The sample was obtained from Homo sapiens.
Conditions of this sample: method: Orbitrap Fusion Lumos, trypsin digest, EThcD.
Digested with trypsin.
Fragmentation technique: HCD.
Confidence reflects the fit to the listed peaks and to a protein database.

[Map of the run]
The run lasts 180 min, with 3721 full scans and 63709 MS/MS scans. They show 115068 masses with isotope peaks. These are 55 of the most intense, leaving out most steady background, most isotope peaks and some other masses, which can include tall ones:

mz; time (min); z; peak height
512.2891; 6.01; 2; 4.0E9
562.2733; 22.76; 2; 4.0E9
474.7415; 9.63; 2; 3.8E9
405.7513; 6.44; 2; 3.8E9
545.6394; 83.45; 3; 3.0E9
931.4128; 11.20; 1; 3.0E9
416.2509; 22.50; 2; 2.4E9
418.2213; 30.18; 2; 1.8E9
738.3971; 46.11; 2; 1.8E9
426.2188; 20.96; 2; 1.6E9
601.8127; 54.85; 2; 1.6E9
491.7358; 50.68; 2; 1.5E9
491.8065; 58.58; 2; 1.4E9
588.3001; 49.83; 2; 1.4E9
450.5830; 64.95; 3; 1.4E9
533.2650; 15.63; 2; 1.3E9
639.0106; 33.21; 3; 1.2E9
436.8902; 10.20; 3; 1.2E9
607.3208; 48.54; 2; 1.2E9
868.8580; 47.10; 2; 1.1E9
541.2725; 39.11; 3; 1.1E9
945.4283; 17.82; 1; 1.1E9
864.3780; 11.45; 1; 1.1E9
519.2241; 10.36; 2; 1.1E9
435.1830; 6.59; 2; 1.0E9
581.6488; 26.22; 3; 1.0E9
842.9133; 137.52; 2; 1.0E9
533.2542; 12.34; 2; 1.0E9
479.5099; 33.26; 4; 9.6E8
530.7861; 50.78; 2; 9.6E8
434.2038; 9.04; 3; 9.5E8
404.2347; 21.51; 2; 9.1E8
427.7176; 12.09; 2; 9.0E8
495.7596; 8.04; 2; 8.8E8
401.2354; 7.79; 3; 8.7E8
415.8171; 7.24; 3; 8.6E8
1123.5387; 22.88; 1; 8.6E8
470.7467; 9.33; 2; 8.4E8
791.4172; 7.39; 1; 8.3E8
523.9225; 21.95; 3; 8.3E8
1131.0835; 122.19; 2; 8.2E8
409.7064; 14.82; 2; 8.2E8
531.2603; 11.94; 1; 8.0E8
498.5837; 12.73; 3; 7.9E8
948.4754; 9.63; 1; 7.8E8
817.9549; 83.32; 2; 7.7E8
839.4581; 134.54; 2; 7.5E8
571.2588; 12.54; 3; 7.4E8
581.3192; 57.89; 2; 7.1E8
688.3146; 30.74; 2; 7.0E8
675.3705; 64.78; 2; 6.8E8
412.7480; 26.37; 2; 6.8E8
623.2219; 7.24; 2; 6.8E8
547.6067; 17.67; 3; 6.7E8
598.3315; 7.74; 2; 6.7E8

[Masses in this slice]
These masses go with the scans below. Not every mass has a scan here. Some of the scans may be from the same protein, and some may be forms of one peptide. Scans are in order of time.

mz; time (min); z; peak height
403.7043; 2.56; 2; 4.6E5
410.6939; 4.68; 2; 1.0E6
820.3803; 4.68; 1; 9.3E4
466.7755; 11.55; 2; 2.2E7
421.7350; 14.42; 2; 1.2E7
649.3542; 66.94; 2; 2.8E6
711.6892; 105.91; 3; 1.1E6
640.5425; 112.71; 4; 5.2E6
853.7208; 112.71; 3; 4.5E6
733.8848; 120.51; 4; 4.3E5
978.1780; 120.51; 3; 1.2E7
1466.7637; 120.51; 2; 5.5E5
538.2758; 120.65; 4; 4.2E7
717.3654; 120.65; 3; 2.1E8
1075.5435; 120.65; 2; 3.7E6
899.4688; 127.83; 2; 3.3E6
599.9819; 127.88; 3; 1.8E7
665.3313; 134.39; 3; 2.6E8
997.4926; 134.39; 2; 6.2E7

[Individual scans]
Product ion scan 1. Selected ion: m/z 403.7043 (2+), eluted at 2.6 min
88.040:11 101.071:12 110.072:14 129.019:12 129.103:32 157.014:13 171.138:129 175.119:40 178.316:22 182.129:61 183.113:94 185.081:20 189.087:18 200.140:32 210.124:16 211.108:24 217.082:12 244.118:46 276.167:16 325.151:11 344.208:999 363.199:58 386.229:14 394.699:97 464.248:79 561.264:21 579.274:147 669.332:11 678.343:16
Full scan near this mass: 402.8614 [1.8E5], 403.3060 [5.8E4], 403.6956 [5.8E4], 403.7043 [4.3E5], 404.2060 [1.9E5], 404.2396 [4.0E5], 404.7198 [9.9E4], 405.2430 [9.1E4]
Sequence: QVDTSTR (99%)
Peak annotations:
88.040 11 D immonium
101.071 12 a1
110.072 14 unknown
129.019 12 unknown
129.103 32 unknown
157.014 13 unknown
171.138 129 unknown
175.119 40 y1
178.316 22 unknown
182.129 61 unknown
183.113 94 unknown
185.081 20 unknown
189.087 18 unknown
200.140 32 a2
210.124 16 b2-18
211.108 24 b2-17
217.082 12 unknown
244.118 46 unknown
276.167 16 y2
325.151 11 b3-18
344.208 999 unknown
363.199 58 y3
386.229 14 unknown
394.699 97 p-18^2+
464.248 79 y4
561.264 21 y5-18
579.274 147 y5
669.332 11 unknown
678.343 16 y6

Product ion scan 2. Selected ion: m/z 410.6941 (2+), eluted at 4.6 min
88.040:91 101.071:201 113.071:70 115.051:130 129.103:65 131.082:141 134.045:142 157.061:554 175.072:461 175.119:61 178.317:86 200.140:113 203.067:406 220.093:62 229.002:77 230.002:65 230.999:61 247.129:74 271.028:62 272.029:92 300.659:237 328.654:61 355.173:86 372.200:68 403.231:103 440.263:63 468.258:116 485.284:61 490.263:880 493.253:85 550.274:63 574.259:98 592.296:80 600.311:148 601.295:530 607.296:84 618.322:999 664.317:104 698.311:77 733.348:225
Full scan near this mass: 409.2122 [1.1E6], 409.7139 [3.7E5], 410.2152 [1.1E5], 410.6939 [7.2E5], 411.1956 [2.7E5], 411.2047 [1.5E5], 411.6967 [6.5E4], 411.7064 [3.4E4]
Sequence: SDQSRLD (99%)
Peak annotations:
88.040 91 D immonium
101.071 201 Q immonium
113.071 70 unknown
115.051 130 unknown
129.103 65 unknown
131.082 141 unknown
134.045 142 y1
157.061 554 unknown
175.072 461 a2
175.119 61 unknown
178.317 86 unknown
200.140 113 unknown
203.067 406 b2
220.093 62 unknown
229.002 77 unknown
230.002 65 unknown
230.999 61 unknown
247.129 74 y2
271.028 62 unknown
272.029 92 unknown
300.659 237 y5-18^2+
328.654 61 unknown
355.173 86 unknown
372.200 68 int. QSR
403.231 103 y3
440.263 63 unknown
468.258 116 unknown
485.284 61 int. QSRL
490.263 880 y4
493.253 85 unknown
550.274 63 unknown
574.259 98 b5
592.296 80 unknown
600.311 148 y5-18
601.295 530 y5-17
607.296 84 unknown
618.322 999 y5
664.317 104 unknown
698.311 77 unknown
733.348 225 y6

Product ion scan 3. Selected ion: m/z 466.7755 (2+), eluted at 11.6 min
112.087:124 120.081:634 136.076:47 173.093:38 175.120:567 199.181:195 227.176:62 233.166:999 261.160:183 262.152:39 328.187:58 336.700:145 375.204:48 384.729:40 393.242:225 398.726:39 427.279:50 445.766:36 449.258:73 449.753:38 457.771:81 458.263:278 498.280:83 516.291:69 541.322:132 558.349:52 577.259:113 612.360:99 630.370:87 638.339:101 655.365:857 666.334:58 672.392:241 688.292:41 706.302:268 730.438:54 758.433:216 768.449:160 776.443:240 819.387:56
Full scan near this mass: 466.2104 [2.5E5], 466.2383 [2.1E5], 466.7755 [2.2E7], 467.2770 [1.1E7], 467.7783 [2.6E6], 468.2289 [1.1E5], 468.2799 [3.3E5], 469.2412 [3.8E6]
Sequence: FINNLRR (95%)
Peak annotations:
112.087 124 R-17 immonium
120.081 634 F immonium
136.076 47 unknown
173.093 38 unknown
175.120 567 y1
199.181 195 unknown
227.176 62 unknown
233.166 999 a2
261.160 183 b2
262.152 39 unknown
328.187 58 y5-17^2+
336.700 145 y5^2+
375.204 48 b3
384.729 40 y6-17^2+
393.242 225 y6^2+
398.726 39 unknown
427.279 50 y3-17
445.766 36 unknown
449.258 73 unknown
449.753 38 unknown
457.771 81 p-18^2+
458.263 278 p-17^2+
498.280 83 int. NNLR
516.291 69 unknown
541.322 132 y4-17
558.349 52 y4
577.259 113 unknown
612.360 99 unknown
630.370 87 unknown
638.339 101 unknown
655.365 857 y5-17
666.334 58 unknown
672.392 241 y5
688.292 41 unknown
706.302 268 unknown
730.438 54 a6
758.433 216 b6
768.449 160 y6-17
776.443 240 unknown
819.387 56 unknown

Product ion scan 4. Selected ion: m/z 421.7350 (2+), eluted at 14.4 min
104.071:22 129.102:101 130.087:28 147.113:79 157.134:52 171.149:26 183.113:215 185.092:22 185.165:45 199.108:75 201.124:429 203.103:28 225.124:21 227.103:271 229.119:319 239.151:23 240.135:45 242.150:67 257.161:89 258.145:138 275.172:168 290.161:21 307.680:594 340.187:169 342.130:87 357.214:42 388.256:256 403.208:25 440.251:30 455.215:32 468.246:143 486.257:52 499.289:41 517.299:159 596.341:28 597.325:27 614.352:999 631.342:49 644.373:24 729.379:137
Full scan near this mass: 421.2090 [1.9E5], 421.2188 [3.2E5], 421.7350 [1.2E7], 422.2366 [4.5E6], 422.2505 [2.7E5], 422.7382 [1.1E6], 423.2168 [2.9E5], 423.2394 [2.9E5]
Sequence: LDPEIQK (50%) / IDPEIQK (50%)
These differ only by I and L, which have the same mass.
Peak annotations (best match):
104.071 22 unknown
129.102 101 y1-18
130.087 28 y1-17
147.113 79 y1
157.134 52 unknown
171.149 26 unknown
183.113 215 unknown
185.092 22 unknown
185.165 45 unknown
199.108 75 int. PE-28
201.124 429 a2
203.103 28 unknown
225.124 21 unknown
227.103 271 int. PE
229.119 319 b2
239.151 23 unknown
240.135 45 unknown
242.150 67 int. IQ
257.161 89 y2-18
258.145 138 y2-17
275.172 168 y2
290.161 21 unknown
307.680 594 y5^2+
340.187 169 int. PEI
342.130 87 int. DPE
357.214 42 unknown
388.256 256 y3
403.208 25 unknown
440.251 30 unknown
455.215 32 b4
468.246 143 int. PEIQ
486.257 52 unknown
499.289 41 y4-18
517.299 159 y4
596.341 28 y5-18
597.325 27 y5-17
614.352 999 y5
631.342 49 unknown
644.373 24 unknown
729.379 137 y6

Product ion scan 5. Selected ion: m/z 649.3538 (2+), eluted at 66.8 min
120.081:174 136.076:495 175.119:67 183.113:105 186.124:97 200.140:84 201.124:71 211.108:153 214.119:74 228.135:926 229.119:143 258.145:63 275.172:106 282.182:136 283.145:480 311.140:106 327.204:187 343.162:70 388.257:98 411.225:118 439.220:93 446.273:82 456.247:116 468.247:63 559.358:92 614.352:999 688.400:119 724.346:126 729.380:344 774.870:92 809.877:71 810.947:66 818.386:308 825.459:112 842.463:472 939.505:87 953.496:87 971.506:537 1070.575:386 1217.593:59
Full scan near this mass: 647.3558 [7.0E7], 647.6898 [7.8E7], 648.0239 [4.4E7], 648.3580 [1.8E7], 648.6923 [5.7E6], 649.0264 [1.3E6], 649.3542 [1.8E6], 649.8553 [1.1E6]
Sequence: LNVELDPEIQK (50%) / LNVEIDPEIQK (50%)
These differ only by I and L, which have the same mass.
Peak annotations (best match):
120.081 174 unknown
136.076 495 unknown
175.119 67 unknown
183.113 105 unknown
186.124 97 int. NV-28
200.140 84 a2
201.124 71 int. VE-28
211.108 153 b2-17
214.119 74 int. NV
228.135 926 b2
229.119 143 int. VE
258.145 63 y2-17
275.172 106 y2
282.182 136 unknown
283.145 480 unknown
311.140 106 unknown
327.204 187 b3
343.162 70 int. NVE
388.257 98 y3
411.225 118 unknown
439.220 93 b4-17
446.273 82 unknown
456.247 116 b4
468.247 63 int. PEIQ
559.358 92 unknown
614.352 999 y5
688.400 119 unknown
724.346 126 unknown
729.380 344 y6
774.870 92 unknown
809.877 71 unknown
810.947 66 unknown
818.386 308 unknown
825.459 112 unknown
842.463 472 y7
939.505 87 unknown
953.496 87 y8-18
971.506 537 y8
1070.575 386 y9
1217.593 59 unknown

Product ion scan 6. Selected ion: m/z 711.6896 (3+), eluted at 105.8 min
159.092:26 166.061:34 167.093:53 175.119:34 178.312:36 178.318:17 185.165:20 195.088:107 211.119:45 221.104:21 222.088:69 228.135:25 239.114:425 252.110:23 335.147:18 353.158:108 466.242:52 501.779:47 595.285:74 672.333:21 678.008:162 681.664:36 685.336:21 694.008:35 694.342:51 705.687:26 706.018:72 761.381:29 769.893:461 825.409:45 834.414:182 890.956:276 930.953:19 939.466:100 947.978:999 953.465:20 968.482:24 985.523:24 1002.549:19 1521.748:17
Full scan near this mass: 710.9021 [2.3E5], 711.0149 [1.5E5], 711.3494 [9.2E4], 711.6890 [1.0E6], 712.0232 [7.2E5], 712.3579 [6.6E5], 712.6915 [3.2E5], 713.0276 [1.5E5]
Sequence: THNLEPYFESFINN[Ammonia-loss]LRR (20%) / THNLEPYFESFIN[Ammonia-loss]NLRR (20%)
The fragments leave the site open.
Peak annotations (best match):
159.092 26 unknown
166.061 34 unknown
167.093 53 unknown
175.119 34 y1
178.312 36 unknown
178.318 17 unknown
185.165 20 unknown
195.088 107 unknown
211.119 45 a2
221.104 21 b2-18
222.088 69 unknown
228.135 25 int. NL
239.114 425 b2
252.110 23 int. HN
335.147 18 b3-18
353.158 108 b3
466.242 52 b4
501.779 47 y8^2+
595.285 74 b5
672.333 21 unknown
678.008 162 y16^3+
681.664 36 unknown
685.336 21 unknown
694.008 35 unknown
694.342 51 unknown
705.687 26 p-18^3+
706.018 72 p-17^3+
761.381 29 y12-17^2+
769.893 461 y12^2+
825.409 45 y13-18^2+
834.414 182 y13^2+
890.956 276 y14^2+
930.953 19 unknown
939.466 100 y15-17^2+
947.978 999 y15^2+
953.465 20 unknown
968.482 24 unknown
985.523 24 y8-17
1002.549 19 y8
1521.748 17 y12-17

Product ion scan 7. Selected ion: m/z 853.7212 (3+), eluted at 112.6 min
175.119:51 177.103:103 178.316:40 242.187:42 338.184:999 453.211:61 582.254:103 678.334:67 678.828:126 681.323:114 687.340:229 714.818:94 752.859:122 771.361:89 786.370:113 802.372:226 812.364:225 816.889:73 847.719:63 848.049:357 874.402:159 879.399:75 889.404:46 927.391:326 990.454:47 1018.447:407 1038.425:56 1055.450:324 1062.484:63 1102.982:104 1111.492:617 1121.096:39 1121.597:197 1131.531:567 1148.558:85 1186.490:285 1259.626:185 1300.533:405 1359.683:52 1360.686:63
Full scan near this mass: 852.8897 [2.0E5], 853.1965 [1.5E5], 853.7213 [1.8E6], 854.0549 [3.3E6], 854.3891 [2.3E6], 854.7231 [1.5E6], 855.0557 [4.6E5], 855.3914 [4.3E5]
Sequence: SDQSRLDSELKNMQDMVEDYR (99%)
Peak annotations:
175.119 51 y1
177.103 103 unknown
178.316 40 unknown
242.187 42 int. LK
338.184 999 y2
453.211 61 y3
582.254 103 y4
678.334 67 b12-18^2+
678.828 126 b12-17^2+
681.323 114 y5
687.340 229 b6
714.818 94 y11^2+
752.859 122 b13^2+
771.361 89 y12^2+
786.370 113 y19^3+
802.372 226 b7
812.364 225 y6
816.889 73 b14^2+
847.719 63 p-18^3+
848.049 357 p-17^3+
874.402 159 b15^2+
879.399 75 y14^2+
889.404 46 b8
927.391 326 y7
990.454 47 a9
1018.447 407 b9
1038.425 56 y8-17
1055.450 324 y8
1062.484 63 unknown
1102.982 104 b19-17^2+
1111.492 617 b19^2+
1121.096 39 unknown
1121.597 197 unknown
1131.531 567 b10
1148.558 85 unknown
1186.490 285 y9
1259.626 185 b11
1300.533 405 y10
1359.683 52 unknown
1360.686 63 unknown

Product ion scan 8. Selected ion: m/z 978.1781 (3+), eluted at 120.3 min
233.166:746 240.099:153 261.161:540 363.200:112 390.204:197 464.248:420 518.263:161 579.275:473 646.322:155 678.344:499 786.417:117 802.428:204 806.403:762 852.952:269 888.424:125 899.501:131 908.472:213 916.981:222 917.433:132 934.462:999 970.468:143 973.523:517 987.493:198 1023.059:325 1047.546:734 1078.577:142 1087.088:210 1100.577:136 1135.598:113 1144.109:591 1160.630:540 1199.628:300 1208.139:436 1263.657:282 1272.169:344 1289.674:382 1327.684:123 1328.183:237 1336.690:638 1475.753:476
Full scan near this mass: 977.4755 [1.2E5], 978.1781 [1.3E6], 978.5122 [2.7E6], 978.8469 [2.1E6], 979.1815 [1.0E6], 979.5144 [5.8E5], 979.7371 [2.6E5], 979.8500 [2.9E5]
Compared with scan 1, this peptide measures about 2126.12 Da heavier. The peaks in common include scan 1's y3, y4, y5 and y6.
Sequence: FLEQQNQVLQTKWELLQQVDTSTR (99%)
Peak annotations:
233.166 746 a2
240.099 153 unknown
261.161 540 b2
363.200 112 y3
390.204 197 b3
464.248 420 y4
518.263 161 b4
579.275 473 y5
646.322 155 b5
678.344 499 y6
786.417 117 unknown
802.428 204 y13^2+
806.403 762 y7
852.952 269 y14^2+
888.424 125 b7
899.501 131 unknown
908.472 213 y15-17^2+
916.981 222 y15^2+
917.433 132 y8-17
934.462 999 y8
970.468 143 b8-17
973.523 517 y16^2+
987.493 198 b8
1023.059 325 y17^2+
1047.546 734 y9
1078.577 142 y18-17^2+
1087.088 210 y18^2+
1100.577 136 b9
1135.598 113 y19-17^2+
1144.109 591 y19^2+
1160.630 540 y10
1199.628 300 y20-17^2+
1208.139 436 y20^2+
1263.657 282 y21-17^2+
1272.169 344 y21^2+
1289.674 382 y11
1327.684 123 y22-18^2+
1328.183 237 y22-17^2+
1336.690 638 y22^2+
1475.753 476 y12

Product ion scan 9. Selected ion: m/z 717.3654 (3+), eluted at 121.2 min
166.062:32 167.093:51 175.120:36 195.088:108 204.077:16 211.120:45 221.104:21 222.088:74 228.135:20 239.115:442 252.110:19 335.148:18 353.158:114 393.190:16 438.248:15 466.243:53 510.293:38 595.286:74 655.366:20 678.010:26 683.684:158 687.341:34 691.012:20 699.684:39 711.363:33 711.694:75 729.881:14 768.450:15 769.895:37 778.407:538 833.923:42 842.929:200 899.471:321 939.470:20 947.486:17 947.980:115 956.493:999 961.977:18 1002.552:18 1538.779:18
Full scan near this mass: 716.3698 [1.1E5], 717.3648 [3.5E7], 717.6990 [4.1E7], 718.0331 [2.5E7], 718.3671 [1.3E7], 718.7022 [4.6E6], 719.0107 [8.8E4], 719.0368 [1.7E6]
Sequence: THNLEPYFESFINNLRR (90%)
Peak annotations:
166.062 32 unknown
167.093 51 unknown
175.120 36 y1
195.088 108 unknown
204.077 16 unknown
211.120 45 a2
221.104 21 b2-18
222.088 74 unknown
228.135 20 int. NL
239.115 442 b2
252.110 19 int. HN
335.148 18 b3-18
353.158 114 b3
393.190 16 unknown
438.248 15 a4
466.243 53 b4
510.293 38 y8^2+
595.286 74 b5
655.366 20 y5-17
678.010 26 unknown
683.684 158 y16^3+
687.341 34 unknown
691.012 20 unknown
699.684 39 unknown
711.363 33 p-18^3+
711.694 75 p-17^3+
729.881 14 y11^2+
768.450 15 y6-17
769.895 37 y12-17^2+
778.407 538 y12^2+
833.923 42 y13-18^2+
842.929 200 y13^2+
899.471 321 y14^2+
939.470 20 unknown
947.486 17 y15-18^2+
947.980 115 y15-17^2+
956.493 999 y15^2+
961.977 18 unknown
1002.552 18 y8-17
1538.779 18 y12-17

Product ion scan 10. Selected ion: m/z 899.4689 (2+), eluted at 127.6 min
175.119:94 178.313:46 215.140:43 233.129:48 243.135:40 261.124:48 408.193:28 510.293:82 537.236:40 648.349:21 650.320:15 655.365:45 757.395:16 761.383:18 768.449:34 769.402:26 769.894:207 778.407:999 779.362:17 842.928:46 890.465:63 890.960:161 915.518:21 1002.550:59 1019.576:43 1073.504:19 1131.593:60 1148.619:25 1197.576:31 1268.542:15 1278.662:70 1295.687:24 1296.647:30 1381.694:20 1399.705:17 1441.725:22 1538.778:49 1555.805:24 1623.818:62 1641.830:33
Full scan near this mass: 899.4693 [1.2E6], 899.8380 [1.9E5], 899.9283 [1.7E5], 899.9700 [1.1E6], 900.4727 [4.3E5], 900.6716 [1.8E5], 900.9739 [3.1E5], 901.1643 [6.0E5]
Relative to scan 9, the neutral mass is about 352.15 Da lighter. Shared peaks include that scan's y1, y8^2+, y12^2+ and y13^2+. Shifted by that mass: that scan's b5 to 243.14 (b2 here).
Sequence: LEPYFESFINNLRR (90%)
Peak annotations:
175.119 94 y1
178.313 46 unknown
215.140 43 a2
233.129 48 int. PY-28
243.135 40 b2
261.124 48 int. PY
408.193 28 int. PYF
510.293 82 y8^2+
537.236 40 int. EPYF
648.349 21 y10^2+
650.320 15 b5
655.365 45 y5-17
757.395 16 unknown
761.383 18 unknown
768.449 34 y6-17
769.402 26 y12-18^2+
769.894 207 y12-17^2+
778.407 999 y12^2+
779.362 17 b6
842.928 46 y13^2+
890.465 63 p-18^2+
890.960 161 p-17^2+
915.518 21 y7-17
1002.550 59 y8-17
1019.576 43 y8
1073.504 19 unknown
1131.593 60 y9-17
1148.619 25 y9
1197.576 31 unknown
1268.542 15 unknown
1278.662 70 y10-17
1295.687 24 y10
1296.647 30 unknown
1381.694 20 unknown
1399.705 17 unknown
1441.725 22 y11-17
1538.778 49 y12-17
1555.805 24 y12
1623.818 62 b13
1641.830 33 unknown

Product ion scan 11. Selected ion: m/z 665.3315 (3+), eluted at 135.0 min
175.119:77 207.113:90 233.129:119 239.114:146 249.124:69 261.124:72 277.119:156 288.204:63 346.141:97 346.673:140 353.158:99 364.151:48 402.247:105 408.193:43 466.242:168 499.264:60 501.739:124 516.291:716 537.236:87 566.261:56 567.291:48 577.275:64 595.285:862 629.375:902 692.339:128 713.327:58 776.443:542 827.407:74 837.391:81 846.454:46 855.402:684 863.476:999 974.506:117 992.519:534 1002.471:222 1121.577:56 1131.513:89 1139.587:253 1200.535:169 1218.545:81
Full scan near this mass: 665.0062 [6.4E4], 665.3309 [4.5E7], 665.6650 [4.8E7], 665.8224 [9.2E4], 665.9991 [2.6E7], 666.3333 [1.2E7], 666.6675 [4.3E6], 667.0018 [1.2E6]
Against scan 9, the neutral mass is about 156.10 Da lighter. Shared peaks include scan 9's b2, b3, b4, b5 and y1.
Sequence: THNLEPYFESFINNLR (98%)
Peak annotations:
175.119 77 y1
207.113 90 unknown
233.129 119 int. PY-28
239.114 146 b2
249.124 69 int. FE-28
261.124 72 int. PY
277.119 156 int. FE
288.204 63 y2
346.141 97 int. FES-18
346.673 140 b6^2+
353.158 99 b3
364.151 48 int. FES
402.247 105 y3
408.193 43 int. PYF
466.242 168 b4
499.264 60 y4-17
501.739 124 b8^2+
516.291 716 y4
537.236 87 int. EPYF
566.261 56 b9^2+
567.291 48 a5
577.275 64 b5-18
595.285 862 b5
629.375 902 y5
692.339 128 b6
713.327 58 unknown
776.443 542 y6
827.407 74 a7
837.391 81 b7-18
846.454 46 y7-17
855.402 684 b7
863.476 999 y7
974.506 117 y8-18
992.519 534 y8
1002.471 222 b8
1121.577 56 y9-18
1131.513 89 b9
1139.587 253 y9
1200.535 169 b10-18
1218.545 81 b10

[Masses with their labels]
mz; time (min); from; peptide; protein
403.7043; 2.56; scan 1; QVDTSTR; KRT1 (or a close relative), a contaminant
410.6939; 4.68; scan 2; SDQSRLD; KRT1 (or a close relative), a contaminant
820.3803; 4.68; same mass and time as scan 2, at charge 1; SDQSRLD; KRT1 (or a close relative), a contaminant
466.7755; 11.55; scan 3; FINNLRR; KRT1 (or a close relative), a contaminant
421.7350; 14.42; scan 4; LDPEIQK (I or L uncertain); KRT1 (or a close relative), a contaminant
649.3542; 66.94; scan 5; LNVELDPEIQK (I or L uncertain); KRT1 (or a close relative), a contaminant
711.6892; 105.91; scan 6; THNLEPYFESFINN[Ammonia-loss]LRR (only a guess); KRT1 (or a close relative), a contaminant, if the peptide is right
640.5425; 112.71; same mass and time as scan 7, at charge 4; SDQSRLDSELKNMQDMVEDYR; KRT1 (or a close relative), a contaminant
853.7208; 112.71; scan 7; SDQSRLDSELKNMQDMVEDYR; KRT1 (or a close relative), a contaminant
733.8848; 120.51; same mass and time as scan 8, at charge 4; FLEQQNQVLQTKWELLQQVDTSTR; KRT1 (or a close relative), a contaminant
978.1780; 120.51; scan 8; FLEQQNQVLQTKWELLQQVDTSTR; KRT1 (or a close relative), a contaminant
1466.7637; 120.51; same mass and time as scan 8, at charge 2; FLEQQNQVLQTKWELLQQVDTSTR; KRT1 (or a close relative), a contaminant
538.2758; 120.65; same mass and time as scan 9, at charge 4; THNLEPYFESFINNLRR; KRT1 (or a close relative), a contaminant
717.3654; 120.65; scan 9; THNLEPYFESFINNLRR; KRT1 (or a close relative), a contaminant
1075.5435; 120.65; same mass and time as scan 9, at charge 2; THNLEPYFESFINNLRR; KRT1 (or a close relative), a contaminant
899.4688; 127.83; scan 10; LEPYFESFINNLRR; KRT1 (or a close relative), a contaminant
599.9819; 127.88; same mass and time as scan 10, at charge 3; LEPYFESFINNLRR; KRT1 (or a close relative), a contaminant
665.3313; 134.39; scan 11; THNLEPYFESFINNLR; KRT1 (or a close relative), a contaminant
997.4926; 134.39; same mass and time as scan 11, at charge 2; THNLEPYFESFINNLR; KRT1 (or a close relative), a contaminant

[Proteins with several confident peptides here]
- Scans 1, 2, 3, 4, 5, 7, 8, 9, 10 and 11: 10 peptides of Keratin, type II cytoskeletal 1 (KRT1, P04264), a common contaminant. These scans cover residues 165-175, 200-240 and 247-267 of its 644 residues. 2 of the peptides could also come from a close relative. Scan 6 may belong here too.